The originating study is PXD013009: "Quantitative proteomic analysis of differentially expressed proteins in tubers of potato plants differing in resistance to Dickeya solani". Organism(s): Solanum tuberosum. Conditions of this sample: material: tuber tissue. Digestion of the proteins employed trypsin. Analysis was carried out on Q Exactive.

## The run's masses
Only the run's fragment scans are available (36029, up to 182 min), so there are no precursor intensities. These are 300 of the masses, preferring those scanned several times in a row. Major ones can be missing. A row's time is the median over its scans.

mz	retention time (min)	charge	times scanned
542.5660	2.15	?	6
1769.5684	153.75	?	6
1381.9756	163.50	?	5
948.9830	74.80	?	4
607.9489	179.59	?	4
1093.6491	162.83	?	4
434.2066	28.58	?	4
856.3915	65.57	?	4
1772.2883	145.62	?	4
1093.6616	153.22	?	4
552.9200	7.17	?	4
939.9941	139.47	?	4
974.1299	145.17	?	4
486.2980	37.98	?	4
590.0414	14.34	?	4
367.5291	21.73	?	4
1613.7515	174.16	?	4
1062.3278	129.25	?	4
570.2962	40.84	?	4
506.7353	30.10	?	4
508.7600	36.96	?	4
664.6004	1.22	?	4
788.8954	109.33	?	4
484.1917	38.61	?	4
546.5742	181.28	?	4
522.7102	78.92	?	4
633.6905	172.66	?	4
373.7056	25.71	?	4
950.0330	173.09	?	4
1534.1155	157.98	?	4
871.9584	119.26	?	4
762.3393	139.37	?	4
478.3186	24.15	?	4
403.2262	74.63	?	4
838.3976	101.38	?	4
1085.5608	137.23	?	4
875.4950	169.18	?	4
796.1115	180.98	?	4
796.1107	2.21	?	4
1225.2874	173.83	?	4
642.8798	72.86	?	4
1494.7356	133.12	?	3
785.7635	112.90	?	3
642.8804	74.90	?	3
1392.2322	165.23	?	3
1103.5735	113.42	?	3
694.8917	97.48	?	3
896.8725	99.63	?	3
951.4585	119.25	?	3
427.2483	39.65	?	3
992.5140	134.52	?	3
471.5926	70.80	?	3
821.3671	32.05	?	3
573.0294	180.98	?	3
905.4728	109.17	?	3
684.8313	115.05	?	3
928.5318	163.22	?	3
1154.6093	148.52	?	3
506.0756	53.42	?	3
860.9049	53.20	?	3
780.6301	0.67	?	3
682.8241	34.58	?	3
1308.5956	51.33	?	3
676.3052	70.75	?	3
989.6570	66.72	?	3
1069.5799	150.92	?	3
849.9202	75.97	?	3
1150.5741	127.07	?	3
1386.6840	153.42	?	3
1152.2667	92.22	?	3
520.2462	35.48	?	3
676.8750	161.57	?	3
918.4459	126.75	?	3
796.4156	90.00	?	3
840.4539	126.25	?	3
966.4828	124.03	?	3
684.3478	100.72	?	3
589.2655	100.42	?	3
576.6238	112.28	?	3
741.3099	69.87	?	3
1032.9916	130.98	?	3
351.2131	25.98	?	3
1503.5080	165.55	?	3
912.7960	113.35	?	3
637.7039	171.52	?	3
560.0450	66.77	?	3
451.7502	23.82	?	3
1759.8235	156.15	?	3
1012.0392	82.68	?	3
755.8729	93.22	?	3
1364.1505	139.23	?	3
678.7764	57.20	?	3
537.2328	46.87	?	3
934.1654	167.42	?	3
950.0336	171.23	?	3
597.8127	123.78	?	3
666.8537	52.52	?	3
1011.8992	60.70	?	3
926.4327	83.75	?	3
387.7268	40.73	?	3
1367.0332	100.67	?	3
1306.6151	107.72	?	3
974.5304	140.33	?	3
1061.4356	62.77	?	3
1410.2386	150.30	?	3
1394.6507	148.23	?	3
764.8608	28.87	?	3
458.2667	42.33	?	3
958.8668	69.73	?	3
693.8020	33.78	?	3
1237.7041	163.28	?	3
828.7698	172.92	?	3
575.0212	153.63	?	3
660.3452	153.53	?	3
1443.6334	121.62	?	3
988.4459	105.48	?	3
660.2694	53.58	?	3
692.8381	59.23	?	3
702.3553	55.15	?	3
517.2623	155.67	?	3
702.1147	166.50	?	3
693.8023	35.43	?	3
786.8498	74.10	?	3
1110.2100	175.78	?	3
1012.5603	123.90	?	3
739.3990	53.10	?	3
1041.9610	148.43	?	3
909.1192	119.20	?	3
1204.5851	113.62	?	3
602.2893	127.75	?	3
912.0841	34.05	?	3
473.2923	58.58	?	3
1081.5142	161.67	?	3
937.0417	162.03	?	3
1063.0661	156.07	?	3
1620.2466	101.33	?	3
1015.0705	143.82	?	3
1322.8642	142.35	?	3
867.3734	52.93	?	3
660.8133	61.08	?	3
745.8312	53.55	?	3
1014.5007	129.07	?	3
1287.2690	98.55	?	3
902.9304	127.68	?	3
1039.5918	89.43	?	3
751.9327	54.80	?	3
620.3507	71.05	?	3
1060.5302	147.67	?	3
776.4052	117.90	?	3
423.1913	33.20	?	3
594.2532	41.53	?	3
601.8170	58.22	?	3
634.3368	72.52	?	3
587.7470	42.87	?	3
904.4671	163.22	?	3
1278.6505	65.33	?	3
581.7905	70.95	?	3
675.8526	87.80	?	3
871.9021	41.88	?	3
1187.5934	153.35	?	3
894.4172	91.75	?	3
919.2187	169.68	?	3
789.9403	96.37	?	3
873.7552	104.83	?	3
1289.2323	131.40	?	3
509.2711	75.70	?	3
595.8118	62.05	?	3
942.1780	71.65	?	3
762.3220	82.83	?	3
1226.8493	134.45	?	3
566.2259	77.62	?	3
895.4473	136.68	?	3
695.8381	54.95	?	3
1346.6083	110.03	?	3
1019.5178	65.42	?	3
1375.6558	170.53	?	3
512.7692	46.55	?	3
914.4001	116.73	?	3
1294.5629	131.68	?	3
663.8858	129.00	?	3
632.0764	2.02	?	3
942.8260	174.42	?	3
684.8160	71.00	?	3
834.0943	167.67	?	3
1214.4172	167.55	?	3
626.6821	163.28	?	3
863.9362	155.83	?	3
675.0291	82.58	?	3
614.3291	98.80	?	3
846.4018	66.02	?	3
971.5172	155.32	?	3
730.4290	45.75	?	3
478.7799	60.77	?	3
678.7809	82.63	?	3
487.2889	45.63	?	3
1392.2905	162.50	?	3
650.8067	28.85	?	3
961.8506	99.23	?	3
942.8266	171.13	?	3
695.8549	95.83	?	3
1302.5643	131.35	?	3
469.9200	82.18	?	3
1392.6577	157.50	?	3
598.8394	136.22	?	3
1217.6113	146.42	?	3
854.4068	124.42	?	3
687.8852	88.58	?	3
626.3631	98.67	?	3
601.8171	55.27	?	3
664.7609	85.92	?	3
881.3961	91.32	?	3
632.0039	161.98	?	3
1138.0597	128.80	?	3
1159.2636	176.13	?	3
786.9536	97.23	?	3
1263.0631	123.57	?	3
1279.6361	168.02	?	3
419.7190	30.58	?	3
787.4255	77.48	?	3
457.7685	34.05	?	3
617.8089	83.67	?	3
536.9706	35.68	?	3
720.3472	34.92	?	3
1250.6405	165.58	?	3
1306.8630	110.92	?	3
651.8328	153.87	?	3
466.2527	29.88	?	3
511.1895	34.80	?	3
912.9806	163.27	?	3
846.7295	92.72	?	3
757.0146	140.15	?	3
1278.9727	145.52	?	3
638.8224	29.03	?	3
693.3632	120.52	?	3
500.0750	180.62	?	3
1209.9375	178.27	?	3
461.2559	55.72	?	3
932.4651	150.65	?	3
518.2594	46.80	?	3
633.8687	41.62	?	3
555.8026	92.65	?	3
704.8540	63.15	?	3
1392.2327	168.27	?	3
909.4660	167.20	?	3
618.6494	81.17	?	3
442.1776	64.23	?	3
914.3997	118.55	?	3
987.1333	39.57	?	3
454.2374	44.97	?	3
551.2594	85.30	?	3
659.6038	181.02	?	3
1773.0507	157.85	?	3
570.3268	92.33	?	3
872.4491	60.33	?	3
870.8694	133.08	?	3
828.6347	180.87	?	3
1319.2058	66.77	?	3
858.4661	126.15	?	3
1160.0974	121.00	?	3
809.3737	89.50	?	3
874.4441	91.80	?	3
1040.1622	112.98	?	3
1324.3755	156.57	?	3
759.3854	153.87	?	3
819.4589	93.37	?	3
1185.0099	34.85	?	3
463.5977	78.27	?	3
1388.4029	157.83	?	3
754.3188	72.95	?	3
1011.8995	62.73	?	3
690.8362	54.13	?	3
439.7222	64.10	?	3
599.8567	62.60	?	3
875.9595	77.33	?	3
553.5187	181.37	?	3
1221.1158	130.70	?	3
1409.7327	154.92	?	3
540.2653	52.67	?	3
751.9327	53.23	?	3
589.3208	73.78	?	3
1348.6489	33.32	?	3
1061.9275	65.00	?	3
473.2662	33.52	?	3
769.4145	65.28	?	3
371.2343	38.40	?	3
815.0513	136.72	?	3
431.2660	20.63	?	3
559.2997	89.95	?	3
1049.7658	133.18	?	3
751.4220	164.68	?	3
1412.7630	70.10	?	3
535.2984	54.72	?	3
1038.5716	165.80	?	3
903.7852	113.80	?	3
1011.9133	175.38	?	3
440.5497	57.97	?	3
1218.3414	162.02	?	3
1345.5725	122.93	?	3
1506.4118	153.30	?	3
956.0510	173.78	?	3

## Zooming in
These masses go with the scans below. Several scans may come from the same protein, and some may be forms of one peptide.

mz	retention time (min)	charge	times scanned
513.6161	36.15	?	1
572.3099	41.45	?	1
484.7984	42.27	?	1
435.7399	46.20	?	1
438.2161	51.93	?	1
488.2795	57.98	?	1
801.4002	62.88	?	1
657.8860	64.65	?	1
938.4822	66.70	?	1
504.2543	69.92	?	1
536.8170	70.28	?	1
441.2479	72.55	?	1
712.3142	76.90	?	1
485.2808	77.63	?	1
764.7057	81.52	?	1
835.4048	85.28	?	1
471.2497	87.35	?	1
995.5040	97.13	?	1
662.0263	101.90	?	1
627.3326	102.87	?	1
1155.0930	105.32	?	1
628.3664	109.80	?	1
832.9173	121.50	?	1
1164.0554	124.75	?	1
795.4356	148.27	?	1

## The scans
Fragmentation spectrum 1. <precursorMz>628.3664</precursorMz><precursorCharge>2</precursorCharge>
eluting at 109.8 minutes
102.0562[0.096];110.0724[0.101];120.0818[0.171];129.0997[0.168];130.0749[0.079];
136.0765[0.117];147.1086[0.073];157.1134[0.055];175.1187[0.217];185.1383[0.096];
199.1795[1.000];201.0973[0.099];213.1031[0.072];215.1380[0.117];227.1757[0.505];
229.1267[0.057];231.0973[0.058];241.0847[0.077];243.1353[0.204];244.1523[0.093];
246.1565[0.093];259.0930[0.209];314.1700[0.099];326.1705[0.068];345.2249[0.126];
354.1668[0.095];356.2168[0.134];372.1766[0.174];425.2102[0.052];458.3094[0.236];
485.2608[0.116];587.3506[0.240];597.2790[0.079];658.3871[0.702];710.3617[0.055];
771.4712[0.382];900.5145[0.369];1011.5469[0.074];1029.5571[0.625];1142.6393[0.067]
Best hit: LLEEIAEIVAR (prob. 0.99)
Source protein: Aminotransferase class I/classII large domain-containing protein (KY290_021711, A0ABQ7V3E2)
Assigned peaks: y1 at 175.1187; y2 at 246.1565; y3 at 345.2249; y4 at 458.3094; y5 at 587.3506; y6 at 658.3871; y7 at 771.4712; y8 at 900.5145; y9 at 1029.5571; y10 at 1142.6393; b2 at 227.1757; b3 at 356.2168; b4 at 485.2608; y2-NH3 at 229.1267; y9-H2O at 1011.5469; a2 at 199.1795; int. LE-CO at 215.1380; int. EE-CO at 231.0973; int. LE at 243.1353; int. EE at 259.0930; int. EIA at 314.1700; int. LEE-H2O at 354.1668; int. LEE at 372.1766; imm(E) at 102.0562

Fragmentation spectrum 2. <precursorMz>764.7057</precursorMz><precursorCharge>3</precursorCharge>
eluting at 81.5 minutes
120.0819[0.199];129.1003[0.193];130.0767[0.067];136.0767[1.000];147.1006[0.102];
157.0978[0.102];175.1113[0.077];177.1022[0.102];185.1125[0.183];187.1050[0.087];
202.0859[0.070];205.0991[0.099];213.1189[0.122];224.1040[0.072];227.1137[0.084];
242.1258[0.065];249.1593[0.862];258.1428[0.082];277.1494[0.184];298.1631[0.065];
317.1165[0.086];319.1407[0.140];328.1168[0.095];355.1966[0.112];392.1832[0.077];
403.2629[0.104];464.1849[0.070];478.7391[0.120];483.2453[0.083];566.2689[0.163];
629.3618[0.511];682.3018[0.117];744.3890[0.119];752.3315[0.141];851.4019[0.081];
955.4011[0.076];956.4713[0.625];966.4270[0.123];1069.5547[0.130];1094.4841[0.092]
Best hit: YIDSNFEGPSLLPDDPEKQK (prob. 0.90)
Source protein: GST N-terminal domain-containing protein (KY290_005924, A0ABQ7WFI6)
Assigned peaks: y3 at 403.2629; y5 at 629.3618; y6 at 744.3890; y8 at 956.4713; y8 2+ at 478.7391; y9 at 1069.5547; b3 at 392.1832; y2-NH3 at 258.1428; a2 at 249.1593; int. PDD at 328.1168; int. PEK at 355.1966; int. PDDPEK at 682.3018; imm(F) at 120.0819; imm(Y) at 136.0767

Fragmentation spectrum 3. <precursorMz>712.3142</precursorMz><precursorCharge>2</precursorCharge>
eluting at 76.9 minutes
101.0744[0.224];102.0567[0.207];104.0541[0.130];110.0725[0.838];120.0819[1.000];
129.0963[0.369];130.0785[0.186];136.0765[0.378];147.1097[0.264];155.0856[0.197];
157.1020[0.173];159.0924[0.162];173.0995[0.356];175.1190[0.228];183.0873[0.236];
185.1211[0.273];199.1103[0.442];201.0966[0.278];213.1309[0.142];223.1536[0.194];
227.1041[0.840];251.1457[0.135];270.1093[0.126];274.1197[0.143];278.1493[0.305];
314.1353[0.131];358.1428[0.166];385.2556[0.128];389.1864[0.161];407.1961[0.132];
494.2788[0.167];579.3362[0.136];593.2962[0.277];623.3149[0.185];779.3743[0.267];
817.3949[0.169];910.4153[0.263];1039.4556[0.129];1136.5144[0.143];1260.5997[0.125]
Best hit: EASPEMWSVEMK (prob. 0.99)
Source protein: Hemoglobin (Q8GV42) (or a close relative)
Assigned peaks: y2 at 278.1493; y3 at 407.1961; y5 at 593.2962; y6 at 779.3743; y7 at 910.4153; y8 at 1039.4556; y9 at 1136.5144; y3-H2O at 389.1864; b3-H2O at 270.1093; a1 at 102.0567; int. SPE at 314.1353; int. PEM at 358.1428; imm(M) at 104.0541; imm(W) at 159.0924

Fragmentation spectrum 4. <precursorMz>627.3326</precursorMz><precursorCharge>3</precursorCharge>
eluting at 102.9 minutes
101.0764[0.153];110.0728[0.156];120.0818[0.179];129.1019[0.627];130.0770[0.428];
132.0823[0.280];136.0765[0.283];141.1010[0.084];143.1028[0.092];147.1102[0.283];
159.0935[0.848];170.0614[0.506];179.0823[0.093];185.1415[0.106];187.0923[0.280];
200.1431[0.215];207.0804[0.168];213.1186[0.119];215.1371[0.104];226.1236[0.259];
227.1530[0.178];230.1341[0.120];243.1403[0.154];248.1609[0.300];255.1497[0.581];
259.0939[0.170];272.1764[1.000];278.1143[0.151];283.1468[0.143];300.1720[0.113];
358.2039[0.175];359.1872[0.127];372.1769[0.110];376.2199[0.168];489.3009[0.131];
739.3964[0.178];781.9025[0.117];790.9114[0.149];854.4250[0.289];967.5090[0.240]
Best hit: WIEELNKLDSYIQTK (prob. 0.99)
Source protein: GST N-terminal domain-containing protein (KY290_005924, A0ABQ7WFI6)
Assigned peaks: y1 at 147.1102; y2 at 248.1609; y3 at 376.2199; y4 at 489.3009; y6 at 739.3964; y7 at 854.4250; y8 at 967.5090; y13 2+ at 790.9114; b2 at 300.1720; y1-H2O at 129.1019; y3-H2O at 358.2039; y3-NH3 at 359.1872; y13-H2O 2+ at 781.9025; a2 at 272.1764; int. EE at 259.0939; int. IEE at 372.1769; imm(Y) at 136.0765; imm(W) at 159.0935

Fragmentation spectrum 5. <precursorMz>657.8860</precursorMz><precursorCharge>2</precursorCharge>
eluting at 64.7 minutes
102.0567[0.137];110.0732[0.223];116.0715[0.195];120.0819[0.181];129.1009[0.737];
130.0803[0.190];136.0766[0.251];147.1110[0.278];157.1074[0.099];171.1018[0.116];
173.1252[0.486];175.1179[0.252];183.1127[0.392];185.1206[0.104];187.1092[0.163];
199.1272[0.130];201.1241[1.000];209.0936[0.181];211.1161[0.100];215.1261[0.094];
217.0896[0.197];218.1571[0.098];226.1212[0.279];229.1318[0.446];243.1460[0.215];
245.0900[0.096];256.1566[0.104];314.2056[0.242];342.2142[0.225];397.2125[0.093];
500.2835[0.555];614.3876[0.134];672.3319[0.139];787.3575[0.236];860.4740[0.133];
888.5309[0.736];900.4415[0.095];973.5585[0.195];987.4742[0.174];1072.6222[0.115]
Best hit: NKVIGESLDLVK (prob. 0.90)
Source protein: GST N-terminal domain-containing protein (KY290_005924, A0ABQ7WFI6)
Assigned peaks: y1 at 147.1110; y8 at 860.4740; y9 at 973.5585; y10 at 1072.6222; b2 at 243.1460; b3 at 342.2142; y1-H2O at 129.1009; b2-NH3 at 226.1212; imm(E) at 102.0567

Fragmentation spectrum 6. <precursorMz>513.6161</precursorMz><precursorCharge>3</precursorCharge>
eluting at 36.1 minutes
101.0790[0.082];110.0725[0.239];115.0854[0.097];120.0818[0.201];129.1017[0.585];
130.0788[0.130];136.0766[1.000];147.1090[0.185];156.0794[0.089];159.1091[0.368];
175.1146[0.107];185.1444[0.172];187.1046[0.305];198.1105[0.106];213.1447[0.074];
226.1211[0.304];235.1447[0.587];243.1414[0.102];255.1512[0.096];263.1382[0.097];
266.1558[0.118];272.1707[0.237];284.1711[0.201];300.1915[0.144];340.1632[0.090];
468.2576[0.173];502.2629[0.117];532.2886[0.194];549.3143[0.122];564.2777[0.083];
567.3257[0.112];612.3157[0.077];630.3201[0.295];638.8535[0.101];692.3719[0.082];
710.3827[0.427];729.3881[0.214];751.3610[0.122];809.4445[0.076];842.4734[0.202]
Best hit: VYPQNKVPSLEHK (prob. 0.90)
Source protein: GST N-terminal domain-containing protein (KY290_005924, A0ABQ7WFI6)
Assigned peaks: y2 at 284.1711; y6 at 710.3827; y7 at 809.4445; y11 2+ at 638.8535; b2 at 263.1382; y1-H2O at 129.1017; y6-H2O at 692.3719; a2 at 235.1447; int. PQN at 340.1632; int. PQNK at 468.2576; int. PSLEH at 564.2777; int. PQNKV at 567.3257; imm(H) at 110.0725; imm(Y) at 136.0766

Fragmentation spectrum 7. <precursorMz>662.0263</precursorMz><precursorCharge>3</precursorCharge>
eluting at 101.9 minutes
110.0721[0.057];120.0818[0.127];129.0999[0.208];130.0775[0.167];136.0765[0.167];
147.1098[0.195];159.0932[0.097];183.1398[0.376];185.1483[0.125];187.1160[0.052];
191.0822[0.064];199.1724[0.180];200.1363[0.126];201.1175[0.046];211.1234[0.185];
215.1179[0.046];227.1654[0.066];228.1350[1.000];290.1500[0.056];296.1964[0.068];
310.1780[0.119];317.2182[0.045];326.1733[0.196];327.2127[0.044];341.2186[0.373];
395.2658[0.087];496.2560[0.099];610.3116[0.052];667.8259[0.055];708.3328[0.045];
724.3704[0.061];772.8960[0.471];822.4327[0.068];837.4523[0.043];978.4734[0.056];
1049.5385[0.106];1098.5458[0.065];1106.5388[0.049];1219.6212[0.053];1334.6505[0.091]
Best hit: INLVPIDLQNRPDWYK (prob. 0.99)
Source protein: a variant or close relative of GST N-terminal domain-containing protein (KY290_005924, A0ABQ7WFI6)
Assigned peaks: y2 at 310.1780; y3 at 496.2560; y5 at 708.3328; y7 at 978.4734; y8 at 1106.5388; y9 at 1219.6212; y9 2+ at 610.3116; y10 at 1334.6505; y10 2+ at 667.8259; y11 2+ at 724.3704; y12 2+ at 772.8960; y13 2+ at 822.4327; b2 at 228.1350; b3 at 341.2186; a2 at 200.1363; int. PID at 326.1733; imm(Y) at 136.0765; imm(W) at 159.0932

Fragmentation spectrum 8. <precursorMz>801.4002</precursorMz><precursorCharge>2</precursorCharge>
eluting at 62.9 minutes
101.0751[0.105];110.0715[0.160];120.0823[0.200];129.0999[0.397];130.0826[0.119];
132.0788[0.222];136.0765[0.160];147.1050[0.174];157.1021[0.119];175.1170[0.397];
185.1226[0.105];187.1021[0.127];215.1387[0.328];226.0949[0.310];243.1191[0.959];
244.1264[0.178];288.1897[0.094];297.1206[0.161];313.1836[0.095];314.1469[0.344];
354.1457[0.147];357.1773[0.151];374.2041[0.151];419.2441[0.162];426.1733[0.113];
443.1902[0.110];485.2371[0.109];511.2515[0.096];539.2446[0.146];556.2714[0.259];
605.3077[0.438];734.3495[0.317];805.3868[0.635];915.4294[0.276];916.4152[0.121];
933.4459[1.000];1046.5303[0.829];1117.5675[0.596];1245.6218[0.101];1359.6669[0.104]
Best hit: LENQAIQAEGEMIR (prob. 0.99)
Source protein: Uncharacterized protein (KY290_002147, A0ABQ7WRC7)
Assigned peaks: y1 at 175.1170; y3 at 419.2441; y5 at 605.3077; y6 at 734.3495; y7 at 805.3868; y8 at 933.4459; y9 at 1046.5303; y10 at 1117.5675; y11 at 1245.6218; y12 at 1359.6669; b3 at 357.1773; b4 at 485.2371; b5 at 556.2714; y8-H2O at 915.4294; y8-NH3 at 916.4152; b5-NH3 at 539.2446; a2 at 215.1387; int. NQA at 314.1469; int. ENQA at 443.1902

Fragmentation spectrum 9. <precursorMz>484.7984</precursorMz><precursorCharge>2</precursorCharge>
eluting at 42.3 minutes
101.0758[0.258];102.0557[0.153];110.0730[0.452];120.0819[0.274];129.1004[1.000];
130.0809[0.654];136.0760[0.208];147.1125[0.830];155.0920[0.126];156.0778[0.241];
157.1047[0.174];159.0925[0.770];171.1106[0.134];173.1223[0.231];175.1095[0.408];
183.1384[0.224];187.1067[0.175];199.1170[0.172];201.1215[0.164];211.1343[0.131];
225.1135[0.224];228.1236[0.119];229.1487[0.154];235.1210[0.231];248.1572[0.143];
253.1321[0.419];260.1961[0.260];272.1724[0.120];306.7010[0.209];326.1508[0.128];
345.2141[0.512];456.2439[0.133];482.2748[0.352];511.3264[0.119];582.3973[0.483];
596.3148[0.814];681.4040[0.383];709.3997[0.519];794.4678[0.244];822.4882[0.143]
Best hit: RIPDNIIK (prob. 0.75) / anything else (prob. 0.25)
Source protein: DNA repair RAD52-like protein 2, chloroplastic (LOC102587460, M1CPI8), if the peptide is right
Assigned peaks: y1 at 147.1125; y2 at 260.1961; b4 at 482.2748; b5 at 596.3148; b6 at 709.3997; b7 at 822.4882; y6-H2O at 681.4040; y7-H2O at 794.4678; int. DNII at 456.2439

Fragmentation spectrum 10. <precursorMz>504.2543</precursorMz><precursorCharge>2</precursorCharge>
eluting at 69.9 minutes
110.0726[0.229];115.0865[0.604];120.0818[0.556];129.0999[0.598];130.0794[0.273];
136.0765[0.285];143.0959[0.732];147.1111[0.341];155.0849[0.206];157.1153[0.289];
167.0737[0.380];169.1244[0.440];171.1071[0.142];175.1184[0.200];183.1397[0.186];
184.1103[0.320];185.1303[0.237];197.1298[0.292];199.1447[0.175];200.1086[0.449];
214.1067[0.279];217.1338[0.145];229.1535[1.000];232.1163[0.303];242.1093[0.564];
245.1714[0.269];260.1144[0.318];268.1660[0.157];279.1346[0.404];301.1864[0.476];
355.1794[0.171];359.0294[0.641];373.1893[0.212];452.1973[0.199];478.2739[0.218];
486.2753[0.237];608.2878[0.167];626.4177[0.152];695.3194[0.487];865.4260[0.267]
Best hit: AAGLSGVC[Methylthio]GVK (prob. 0.99)
Source protein: Non-specific lipid-transfer protein (KY290_023029, A0ABQ7V658)
Assigned peaks: y1 at 147.1111; y4 at 452.1973; y6 at 608.2878; y7 at 695.3194; y9 at 865.4260; y2-NH3 at 229.1535; a2 at 115.0865

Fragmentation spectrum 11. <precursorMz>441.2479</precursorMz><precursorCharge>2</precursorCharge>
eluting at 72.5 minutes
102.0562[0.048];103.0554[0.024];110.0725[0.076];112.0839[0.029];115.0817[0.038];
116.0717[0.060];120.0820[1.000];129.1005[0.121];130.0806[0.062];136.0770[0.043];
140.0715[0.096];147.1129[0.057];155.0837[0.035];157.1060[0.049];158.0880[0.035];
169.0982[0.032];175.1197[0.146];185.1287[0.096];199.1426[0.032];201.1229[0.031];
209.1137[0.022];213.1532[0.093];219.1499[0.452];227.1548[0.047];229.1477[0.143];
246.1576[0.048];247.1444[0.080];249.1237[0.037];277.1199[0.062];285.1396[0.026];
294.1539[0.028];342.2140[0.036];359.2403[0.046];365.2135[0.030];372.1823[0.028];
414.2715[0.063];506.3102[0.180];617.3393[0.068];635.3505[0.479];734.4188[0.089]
Best hit: FVEFLAR (prob. 0.99)
Source protein: a variant or close relative of Importin subunit alpha (KY290_001385, A0ABQ7WP97)
Assigned peaks: y1 at 175.1197; y2 at 246.1576; y3 at 359.2403; y4 at 506.3102; y5 at 635.3505; y6 at 734.4188; b2 at 247.1444; y3-NH3 at 342.2140; y5-H2O at 617.3393; a2 at 219.1499; int. LA at 185.1287; int. EF-CO at 249.1237; int. EF at 277.1199; imm(E) at 102.0562; imm(F) at 120.0820

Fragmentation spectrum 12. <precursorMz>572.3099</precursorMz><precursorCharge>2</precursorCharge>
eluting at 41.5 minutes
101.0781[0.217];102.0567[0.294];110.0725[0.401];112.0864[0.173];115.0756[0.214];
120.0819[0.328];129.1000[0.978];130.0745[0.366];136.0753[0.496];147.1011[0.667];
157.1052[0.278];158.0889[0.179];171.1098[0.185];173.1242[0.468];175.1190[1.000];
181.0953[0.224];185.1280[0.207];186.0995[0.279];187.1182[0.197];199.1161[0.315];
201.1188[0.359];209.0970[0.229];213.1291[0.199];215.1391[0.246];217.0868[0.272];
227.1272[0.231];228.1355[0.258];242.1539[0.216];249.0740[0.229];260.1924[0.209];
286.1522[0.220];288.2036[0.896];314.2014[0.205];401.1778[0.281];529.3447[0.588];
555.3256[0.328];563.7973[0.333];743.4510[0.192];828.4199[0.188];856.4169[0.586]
Best hit: REDNLVEIR (prob. 0.98)
Source protein: Importin subunit alpha (KY290_001385, A0ABQ7WP97)
Assigned peaks: y1 at 175.1190; y2 at 288.2036; b2 at 286.1522; b3 at 401.1778; b7 at 856.4169; a7 at 828.4199; precursor-NH3 2+ at 563.7973; imm(E) at 102.0567; imm(R-NH3) at 112.0864

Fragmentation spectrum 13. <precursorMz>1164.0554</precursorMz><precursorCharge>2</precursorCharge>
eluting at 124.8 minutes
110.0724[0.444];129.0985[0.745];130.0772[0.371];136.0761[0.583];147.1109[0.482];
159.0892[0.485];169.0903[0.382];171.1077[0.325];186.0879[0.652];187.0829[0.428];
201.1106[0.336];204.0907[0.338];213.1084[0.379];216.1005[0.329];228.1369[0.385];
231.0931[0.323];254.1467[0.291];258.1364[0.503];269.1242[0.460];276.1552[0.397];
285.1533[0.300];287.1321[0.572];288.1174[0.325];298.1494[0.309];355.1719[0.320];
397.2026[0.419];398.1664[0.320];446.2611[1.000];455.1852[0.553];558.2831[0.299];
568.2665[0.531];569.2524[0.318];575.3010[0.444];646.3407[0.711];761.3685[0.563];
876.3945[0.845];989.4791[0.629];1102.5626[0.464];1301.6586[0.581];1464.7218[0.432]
Best hit: ANTEGINYYAQLIDDAEGLEK (prob. 0.99)
Source protein: Importin subunit alpha (KY290_001385, A0ABQ7WP97)
Assigned peaks: y1 at 147.1109; y2 at 276.1552; y4 at 446.2611; y5 at 575.3010; y6 at 646.3407; y7 at 761.3685; y8 at 876.3945; y9 at 989.4791; y10 at 1102.5626; y12 at 1301.6586; y13 at 1464.7218; b2 at 186.0879; b3 at 287.1321; b3-H2O at 269.1242; b4-H2O at 398.1664; b5-H2O at 455.1852; b6-NH3 at 569.2524; int. GIN at 285.1533; int. TEG at 288.1174; imm(Y) at 136.0761

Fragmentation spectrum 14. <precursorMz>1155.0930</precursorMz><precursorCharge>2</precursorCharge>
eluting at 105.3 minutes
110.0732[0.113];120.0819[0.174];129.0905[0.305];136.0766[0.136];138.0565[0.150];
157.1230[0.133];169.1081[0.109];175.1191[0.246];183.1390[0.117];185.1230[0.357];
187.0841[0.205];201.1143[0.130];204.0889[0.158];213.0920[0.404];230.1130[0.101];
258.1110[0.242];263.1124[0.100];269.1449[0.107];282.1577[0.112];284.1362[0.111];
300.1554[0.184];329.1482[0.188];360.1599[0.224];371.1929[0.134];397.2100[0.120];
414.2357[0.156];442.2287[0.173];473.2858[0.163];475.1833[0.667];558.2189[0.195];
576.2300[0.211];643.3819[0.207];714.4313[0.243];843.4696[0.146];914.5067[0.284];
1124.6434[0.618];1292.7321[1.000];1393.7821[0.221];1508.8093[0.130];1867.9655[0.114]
Best hit: LAAGEPDFDTPAPIAEAGINAIR (prob. 0.99)
Source protein: Aminotransferase class I/classII large domain-containing protein (KY290_021711, A0ABQ7V3E2)
Assigned peaks: y1 at 175.1191; y4 at 473.2858; y7 at 714.4313; y8 at 843.4696; y9 at 914.5067; y11 at 1124.6434; y13 at 1292.7321; y14 at 1393.7821; y15 at 1508.8093; y18 at 1867.9655; b5 at 442.2287; a5 at 414.2357; int. AGE at 258.1110; int. AAGE at 329.1482; int. EAGI at 371.1929; int. PDFD at 475.1833; int. PDFDT at 576.2300; imm(F) at 120.0819

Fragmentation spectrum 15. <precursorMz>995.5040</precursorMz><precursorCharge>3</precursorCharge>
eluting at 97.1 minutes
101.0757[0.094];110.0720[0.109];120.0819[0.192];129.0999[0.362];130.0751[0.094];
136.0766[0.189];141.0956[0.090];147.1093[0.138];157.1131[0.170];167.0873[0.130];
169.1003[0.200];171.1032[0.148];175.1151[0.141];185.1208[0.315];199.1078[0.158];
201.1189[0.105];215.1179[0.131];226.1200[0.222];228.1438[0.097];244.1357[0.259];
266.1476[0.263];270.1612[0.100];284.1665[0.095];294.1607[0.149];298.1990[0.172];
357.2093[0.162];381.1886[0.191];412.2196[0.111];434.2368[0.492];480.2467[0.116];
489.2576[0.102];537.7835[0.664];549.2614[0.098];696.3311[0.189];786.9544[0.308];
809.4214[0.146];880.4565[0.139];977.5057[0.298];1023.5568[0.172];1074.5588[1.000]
Best hit: [Acetyl]-ATPSVQQIRPASLDSTSEPPALFDGTTR (prob. 0.90)
Source protein: GST N-terminal domain-containing protein (KY290_005924, A0ABQ7WFI6)
Assigned peaks: y4 at 434.2368; y5 at 549.2614; y6 at 696.3311; y7 at 809.4214; y8 at 880.4565; y9 at 977.5057; y9 2+ at 489.2576; y10 at 1074.5588; y10 2+ at 537.7835; b9 at 1023.5568; y2-NH3 2+ at 130.0751; b5-H2O at 480.2467; int. TP at 199.1078; int. PSVQ at 412.2196; imm(F) at 120.0819

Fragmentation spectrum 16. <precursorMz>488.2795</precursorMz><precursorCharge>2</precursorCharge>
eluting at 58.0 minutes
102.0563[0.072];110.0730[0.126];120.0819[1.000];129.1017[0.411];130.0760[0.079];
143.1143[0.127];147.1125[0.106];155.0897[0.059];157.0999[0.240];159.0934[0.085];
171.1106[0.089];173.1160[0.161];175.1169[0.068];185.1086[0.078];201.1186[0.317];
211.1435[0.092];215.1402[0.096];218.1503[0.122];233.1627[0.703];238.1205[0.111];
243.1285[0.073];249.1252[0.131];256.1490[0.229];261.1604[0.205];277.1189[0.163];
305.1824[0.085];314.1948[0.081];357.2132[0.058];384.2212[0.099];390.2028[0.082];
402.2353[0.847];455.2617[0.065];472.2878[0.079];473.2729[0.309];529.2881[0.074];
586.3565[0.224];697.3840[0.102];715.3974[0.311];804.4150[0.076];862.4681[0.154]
Best hit: IFEIAPSAK (prob. 0.99)
Source protein: Hemoglobin (Q8GV42) (or a close relative)
Assigned peaks: y1 at 147.1125; y2 at 218.1503; y3 at 305.1824; y4 at 402.2353; y5 at 473.2729; y6 at 586.3565; y7 at 715.3974; y8 at 862.4681; b2 at 261.1604; b3 at 390.2028; y1-H2O at 129.1017; y4-H2O at 384.2212; y5-H2O at 455.2617; y7-H2O at 697.3840; a2 at 233.1627; int. FE-CO at 249.1252; int. FE at 277.1189; imm(E) at 102.0563; imm(F) at 120.0819

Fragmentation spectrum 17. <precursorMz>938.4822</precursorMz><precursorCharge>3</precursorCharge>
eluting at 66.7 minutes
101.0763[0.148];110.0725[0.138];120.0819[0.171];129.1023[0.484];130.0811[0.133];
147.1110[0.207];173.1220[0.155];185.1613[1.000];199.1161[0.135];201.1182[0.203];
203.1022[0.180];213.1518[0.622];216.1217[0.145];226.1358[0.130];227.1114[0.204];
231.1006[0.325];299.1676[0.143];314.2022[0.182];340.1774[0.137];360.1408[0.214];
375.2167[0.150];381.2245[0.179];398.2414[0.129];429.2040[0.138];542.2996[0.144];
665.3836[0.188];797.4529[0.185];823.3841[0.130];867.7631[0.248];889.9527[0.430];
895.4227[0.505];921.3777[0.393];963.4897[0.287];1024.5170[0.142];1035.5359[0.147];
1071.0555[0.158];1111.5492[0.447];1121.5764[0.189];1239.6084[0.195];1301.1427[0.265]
Best hit: IVTEETSKFPELSLQSETEQRPHK (prob. 0.99)
Source protein: Sucrose-phosphatase (SPP2, A7LH87)
Assigned peaks: y1 at 147.1110; y3 at 381.2245; y5 at 665.3836; y8 at 1024.5170; y9 at 1111.5492; y10 at 1239.6084; y15 2+ at 889.9527; y16 2+ at 963.4897; y18 2+ at 1071.0555; y19 2+ at 1121.5764; y22 2+ at 1301.1427; y22 3+ at 867.7631; b9 at 1035.5359; y1-H2O at 129.1023; int. TEE at 360.1408; imm(H) at 110.0725; imm(F) at 120.0819

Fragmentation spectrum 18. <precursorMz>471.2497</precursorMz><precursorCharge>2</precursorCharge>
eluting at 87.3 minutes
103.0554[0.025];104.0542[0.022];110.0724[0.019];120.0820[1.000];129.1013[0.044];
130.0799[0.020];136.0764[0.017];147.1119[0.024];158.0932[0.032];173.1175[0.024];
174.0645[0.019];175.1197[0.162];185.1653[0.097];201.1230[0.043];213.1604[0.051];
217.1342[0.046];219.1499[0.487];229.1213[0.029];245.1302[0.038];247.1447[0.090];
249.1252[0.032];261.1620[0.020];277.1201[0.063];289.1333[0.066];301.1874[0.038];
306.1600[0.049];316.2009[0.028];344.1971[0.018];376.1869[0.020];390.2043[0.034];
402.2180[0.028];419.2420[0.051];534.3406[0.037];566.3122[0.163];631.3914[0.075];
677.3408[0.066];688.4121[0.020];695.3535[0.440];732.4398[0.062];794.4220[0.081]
Best hit: FVEFLMR (prob. 0.99)
Source protein: Importin subunit alpha (KY290_001385, A0ABQ7WP97)
Assigned peaks: y1 at 175.1197; y2 at 306.1600; y3 at 419.2420; y4 at 566.3122; y5 at 695.3535; y6 at 794.4220; b2 at 247.1447; b3 at 376.1869; y1-NH3 at 158.0932; y2-NH3 at 289.1333; y3-NH3 at 402.2180; y5-H2O at 677.3408; a2 at 219.1499; int. LM at 245.1302; int. EF-CO at 249.1252; int. FL at 261.1620; int. EF at 277.1201; int. EFL at 390.2043; imm(M) at 104.0542; imm(F) at 120.0820

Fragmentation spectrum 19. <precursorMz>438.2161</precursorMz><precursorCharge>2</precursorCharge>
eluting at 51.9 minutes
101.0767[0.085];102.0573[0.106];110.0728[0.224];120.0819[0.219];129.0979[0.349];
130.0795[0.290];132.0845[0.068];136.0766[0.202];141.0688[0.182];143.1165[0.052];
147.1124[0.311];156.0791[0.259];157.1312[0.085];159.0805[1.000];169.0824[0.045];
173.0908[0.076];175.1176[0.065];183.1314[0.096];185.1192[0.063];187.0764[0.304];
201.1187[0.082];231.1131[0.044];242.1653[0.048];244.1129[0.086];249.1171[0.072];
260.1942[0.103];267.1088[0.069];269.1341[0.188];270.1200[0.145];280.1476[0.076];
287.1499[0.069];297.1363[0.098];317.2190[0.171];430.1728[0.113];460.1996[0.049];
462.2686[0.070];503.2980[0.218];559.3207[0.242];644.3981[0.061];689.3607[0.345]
Best hit: DAGEWGLK (prob. 0.99)
Source protein: Hemoglobin (Q8GV42) (or a close relative)
Assigned peaks: y1 at 147.1124; y2 at 260.1942; y3 at 317.2190; y4 at 503.2980; y6 at 689.3607

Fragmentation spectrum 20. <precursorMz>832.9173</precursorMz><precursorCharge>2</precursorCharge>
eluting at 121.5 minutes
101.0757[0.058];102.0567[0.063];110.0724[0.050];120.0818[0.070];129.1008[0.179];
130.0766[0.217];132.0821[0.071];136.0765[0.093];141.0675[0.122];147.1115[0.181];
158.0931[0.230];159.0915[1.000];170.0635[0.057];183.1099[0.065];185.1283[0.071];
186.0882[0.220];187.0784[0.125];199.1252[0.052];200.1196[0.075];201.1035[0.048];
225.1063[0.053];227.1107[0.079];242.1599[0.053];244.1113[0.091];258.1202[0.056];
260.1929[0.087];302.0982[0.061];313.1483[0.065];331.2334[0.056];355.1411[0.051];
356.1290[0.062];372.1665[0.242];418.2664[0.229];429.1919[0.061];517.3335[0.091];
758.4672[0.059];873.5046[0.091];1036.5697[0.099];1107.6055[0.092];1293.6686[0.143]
Best hit: NAWGEAYDQLVSAIK (prob. 0.99)
Source protein: Hemoglobin (Q8GV42) (or a close relative)
Assigned peaks: y1 at 147.1115; y2 at 260.1929; y3 at 331.2334; y4 at 418.2664; y5 at 517.3335; y7 at 758.4672; y8 at 873.5046; y9 at 1036.5697; y10 at 1107.6055; y12 at 1293.6686; b2 at 186.0882; b3 at 372.1665; b4 at 429.1919; y1-H2O at 129.1008; b3-NH3 at 355.1411; a2 at 158.0931; int. AI at 185.1283; imm(Y) at 136.0765; imm(W) at 159.0915

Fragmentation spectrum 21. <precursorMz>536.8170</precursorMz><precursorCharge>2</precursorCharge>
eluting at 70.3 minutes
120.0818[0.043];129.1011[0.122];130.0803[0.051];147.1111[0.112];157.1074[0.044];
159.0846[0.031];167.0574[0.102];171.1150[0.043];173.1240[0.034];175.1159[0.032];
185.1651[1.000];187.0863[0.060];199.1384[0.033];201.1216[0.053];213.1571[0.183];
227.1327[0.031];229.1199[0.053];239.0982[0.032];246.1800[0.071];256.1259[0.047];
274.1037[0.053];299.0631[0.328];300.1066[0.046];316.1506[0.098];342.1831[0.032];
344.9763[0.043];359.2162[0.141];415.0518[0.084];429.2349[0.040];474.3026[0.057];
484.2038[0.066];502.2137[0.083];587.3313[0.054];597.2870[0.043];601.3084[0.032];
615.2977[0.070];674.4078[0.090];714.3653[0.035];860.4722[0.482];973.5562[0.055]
Against scan 5, this peptide measures about 242.14 Da lighter. Shared peaks include scan 5's y1, y8 and y9.
Best hit: VIGESLDLVK (prob. 0.99)
Source protein: GST N-terminal domain-containing protein (KY290_005924, A0ABQ7WFI6)
Assigned peaks: y1 at 147.1111; y2 at 246.1800; y6 at 674.4078; y8 at 860.4722; y9 at 973.5562; b2 at 213.1571; b7 at 714.3653; y1-H2O at 129.1011; a2 at 185.1651; int. SL at 201.1216; int. LD at 229.1199; int. GES at 274.1037; int. SLD at 316.1506; int. SLDL at 429.2349

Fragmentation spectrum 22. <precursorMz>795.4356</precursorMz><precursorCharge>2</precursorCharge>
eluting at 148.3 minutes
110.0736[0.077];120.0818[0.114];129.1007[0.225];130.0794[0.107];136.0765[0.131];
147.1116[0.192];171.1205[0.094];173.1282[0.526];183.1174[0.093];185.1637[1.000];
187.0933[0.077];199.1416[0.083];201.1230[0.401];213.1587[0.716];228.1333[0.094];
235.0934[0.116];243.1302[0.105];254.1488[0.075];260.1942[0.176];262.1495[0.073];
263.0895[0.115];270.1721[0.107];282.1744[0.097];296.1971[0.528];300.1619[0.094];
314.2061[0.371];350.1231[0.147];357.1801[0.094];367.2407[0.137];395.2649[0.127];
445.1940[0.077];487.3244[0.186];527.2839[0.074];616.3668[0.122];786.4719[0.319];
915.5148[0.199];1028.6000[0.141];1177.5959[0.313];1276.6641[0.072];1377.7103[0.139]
Best hit: IVTVC[Methylthio]LEGLENILK (prob. 0.99)
Source protein: Importin subunit alpha (KY290_001385, A0ABQ7WP97)
Assigned peaks: y1 at 147.1116; y2 at 260.1942; y4 at 487.3244; y5 at 616.3668; y7 at 786.4719; y8 at 915.5148; y9 at 1028.6000; y10 at 1177.5959; y11 at 1276.6641; y12 at 1377.7103; b2 at 213.1587; b3 at 314.2061; y1-H2O at 129.1007; b3-H2O at 296.1971; b4-H2O at 395.2649; a2 at 185.1637; int. VT-CO at 173.1282; int. VT at 201.1230; int. NI at 228.1333; int. C[Methylthio]L-CO at 235.0934; int. C[Methylthio]L at 263.0895; int. TVC[Methylthio] at 350.1231

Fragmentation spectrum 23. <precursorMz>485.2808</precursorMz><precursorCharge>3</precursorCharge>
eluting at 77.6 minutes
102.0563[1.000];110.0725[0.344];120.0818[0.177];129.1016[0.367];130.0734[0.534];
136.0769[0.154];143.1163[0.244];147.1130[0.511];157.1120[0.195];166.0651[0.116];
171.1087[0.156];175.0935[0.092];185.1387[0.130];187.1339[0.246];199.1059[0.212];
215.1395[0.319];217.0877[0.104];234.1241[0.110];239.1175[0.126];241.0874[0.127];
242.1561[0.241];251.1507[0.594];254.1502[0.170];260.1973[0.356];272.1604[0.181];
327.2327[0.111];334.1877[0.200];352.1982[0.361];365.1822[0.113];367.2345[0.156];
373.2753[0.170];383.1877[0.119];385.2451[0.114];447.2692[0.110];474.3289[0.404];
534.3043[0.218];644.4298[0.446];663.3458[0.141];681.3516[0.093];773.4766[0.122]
Best hit: LHTLSEEGLTLIK (prob. 0.99)
Source protein: NmrA-like domain-containing protein (KY290_017051, A0ABQ7VB32)
Assigned peaks: y1 at 147.1130; y2 at 260.1973; y4 at 474.3289; y6 at 644.4298; y7 at 773.4766; b2 at 251.1507; b3 at 352.1982; b6 at 681.3516; y1-H2O at 129.1016; b3-H2O at 334.1877; b4-H2O at 447.2692; b5-H2O at 534.3043; b6-H2O at 663.3458; int. TL at 215.1395; int. GLT-H2O at 254.1502; int. GLT at 272.1604; int. GLTL at 385.2451; imm(E) at 102.0563; imm(H) at 110.0725

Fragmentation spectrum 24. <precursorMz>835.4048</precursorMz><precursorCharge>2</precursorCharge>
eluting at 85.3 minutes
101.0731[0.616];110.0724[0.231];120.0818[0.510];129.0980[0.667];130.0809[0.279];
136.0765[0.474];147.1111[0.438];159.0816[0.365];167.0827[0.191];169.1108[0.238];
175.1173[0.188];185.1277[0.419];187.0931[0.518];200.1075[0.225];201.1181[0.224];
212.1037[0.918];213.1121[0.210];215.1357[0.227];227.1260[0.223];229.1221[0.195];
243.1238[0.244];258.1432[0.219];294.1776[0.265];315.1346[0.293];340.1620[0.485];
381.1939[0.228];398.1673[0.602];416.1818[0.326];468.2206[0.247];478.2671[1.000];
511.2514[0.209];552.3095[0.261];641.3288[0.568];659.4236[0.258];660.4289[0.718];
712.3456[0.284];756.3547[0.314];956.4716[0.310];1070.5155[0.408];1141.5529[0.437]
Best hit: DAQTLAGAQFDYLEK (prob. 0.90)
Source protein: a variant or close relative of GST N-terminal domain-containing protein (KY290_005924, A0ABQ7WFI6)
Assigned peaks: y1 at 147.1111; y4 at 552.3095; y9 at 1070.5155; y10 at 1141.5529; b3 at 315.1346; b4 at 416.1818; y2-H2O at 258.1432; b4-H2O at 398.1673; b5-H2O at 511.2514; imm(F) at 120.0818; imm(Y) at 136.0765

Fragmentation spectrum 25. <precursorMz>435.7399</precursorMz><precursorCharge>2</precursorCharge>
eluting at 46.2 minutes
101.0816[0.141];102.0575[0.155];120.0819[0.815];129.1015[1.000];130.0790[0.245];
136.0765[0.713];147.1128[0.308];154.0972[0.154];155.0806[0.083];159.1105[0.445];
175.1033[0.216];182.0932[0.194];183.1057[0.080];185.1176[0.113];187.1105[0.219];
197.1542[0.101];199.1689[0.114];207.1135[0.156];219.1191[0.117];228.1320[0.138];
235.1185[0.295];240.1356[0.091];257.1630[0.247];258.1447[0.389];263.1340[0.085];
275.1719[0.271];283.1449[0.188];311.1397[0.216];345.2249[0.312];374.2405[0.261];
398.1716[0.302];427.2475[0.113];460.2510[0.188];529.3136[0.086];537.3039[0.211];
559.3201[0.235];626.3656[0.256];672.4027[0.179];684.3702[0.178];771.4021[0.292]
Best hit: VSFYVQK (prob. 0.99)
Source protein: Sucrose-phosphatase (SPP2, A7LH87)
Assigned peaks: y1 at 147.1128; y2 at 275.1719; y3 at 374.2405; y4 at 537.3039; y5 at 684.3702; y6 at 771.4021; b2 at 187.1105; y1-H2O at 129.1015; y2-H2O at 257.1630; y2-NH3 at 258.1447; a2 at 159.1105; int. FY-CO at 283.1449; int. FY at 311.1397; int. SFY at 398.1716; imm(F) at 120.0819; imm(Y) at 136.0765
Probably co-isolated: QAIVDGLR, 2+, precursor 436.25. Ions: y3 at 345.2249; y4 at 460.2510; y5 at 559.3201; y6 at 672.4027

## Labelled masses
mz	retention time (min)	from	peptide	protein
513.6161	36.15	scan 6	VYPQNKVPSLEHK	GST N-terminal domain-containing protein (A0ABQ7WFI6)
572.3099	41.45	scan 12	REDNLVEIR	Importin subunit alpha (A0ABQ7WP97)
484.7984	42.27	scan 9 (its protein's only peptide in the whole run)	RIPDNIIK (uncertain)	DNA repair RAD52-like protein 2, chloroplastic (M1CPI8), if the peptide is right (rests on one peptide)
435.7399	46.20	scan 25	VSFYVQK	SPP2
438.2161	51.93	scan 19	DAGEWGLK	Hemoglobin (Q8GV42) (or a close relative)
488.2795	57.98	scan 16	IFEIAPSAK	Hemoglobin (Q8GV42) (or a close relative)
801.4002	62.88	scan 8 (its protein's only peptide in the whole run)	LENQAIQAEGEMIR	Uncharacterized protein (A0ABQ7WRC7) (rests on one peptide)
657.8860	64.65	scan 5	NKVIGESLDLVK	GST N-terminal domain-containing protein (A0ABQ7WFI6)
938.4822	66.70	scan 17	IVTEETSKFPELSLQSETEQRPHK	SPP2
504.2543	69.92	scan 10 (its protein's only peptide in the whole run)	AAGLSGVC[Methylthio]GVK	Non-specific lipid-transfer protein (A0ABQ7V658) (rests on one peptide)
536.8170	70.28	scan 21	VIGESLDLVK	GST N-terminal domain-containing protein (A0ABQ7WFI6)
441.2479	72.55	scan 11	FVEFLAR	a variant or close relative of Importin subunit alpha (A0ABQ7WP97)
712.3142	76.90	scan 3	EASPEMWSVEMK	Hemoglobin (Q8GV42) (or a close relative)
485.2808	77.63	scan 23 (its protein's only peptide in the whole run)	LHTLSEEGLTLIK	NmrA-like domain-containing protein (A0ABQ7VB32) (rests on one peptide)
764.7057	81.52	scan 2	YIDSNFEGPSLLPDDPEKQK	GST N-terminal domain-containing protein (A0ABQ7WFI6)
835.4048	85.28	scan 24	DAQTLAGAQFDYLEK	a variant or close relative of GST N-terminal domain-containing protein (A0ABQ7WFI6)
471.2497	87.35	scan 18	FVEFLMR	Importin subunit alpha (A0ABQ7WP97)
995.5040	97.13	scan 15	[Acetyl]-ATPSVQQIRPASLDSTSEPPALFDGTTR	GST N-terminal domain-containing protein (A0ABQ7WFI6)
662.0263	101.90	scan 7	INLVPIDLQNRPDWYK	a variant or close relative of GST N-terminal domain-containing protein (A0ABQ7WFI6)
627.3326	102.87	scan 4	WIEELNKLDSYIQTK	GST N-terminal domain-containing protein (A0ABQ7WFI6)
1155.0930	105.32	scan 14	LAAGEPDFDTPAPIAEAGINAIR	Aminotransferase class I/classII large domain-containing protein (A0ABQ7V3E2)
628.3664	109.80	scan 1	LLEEIAEIVAR	Aminotransferase class I/classII large domain-containing protein (A0ABQ7V3E2)
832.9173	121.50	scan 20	NAWGEAYDQLVSAIK	Hemoglobin (Q8GV42) (or a close relative)
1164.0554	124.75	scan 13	ANTEGINYYAQLIDDAEGLEK	Importin subunit alpha (A0ABQ7WP97)
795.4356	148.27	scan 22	IVTVC[Methylthio]LEGLENILK	Importin subunit alpha (A0ABQ7WP97)

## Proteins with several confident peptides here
- Scans 1 and 14: 2 peptides of Aminotransferase class I/classII large domain-containing protein (KY290_021711, A0ABQ7V3E2). These scans cover residues 109-131 and 258-268 of its 480 residues.
- Scans 2, 4, 5, 6, 7, 15, 21 and 24: 8 peptides of GST N-terminal domain-containing protein (KY290_005924, A0ABQ7WFI6) or of its close relatives.
- Scans 3, 16, 19 and 20: 4 peptides of Hemoglobin (Q8GV42). These scans cover residues 22-29, 34-42 and 122-148 of its 152 residues.
- Scans 11, 12, 13, 18 and 22: 5 peptides of Importin subunit alpha (KY290_001385, A0ABQ7WP97) or of its close relatives.
- Scans 17 and 25: 2 peptides of Sucrose-phosphatase (SPP2, A7LH87). These scans cover residues 106-136 of its 425 residues.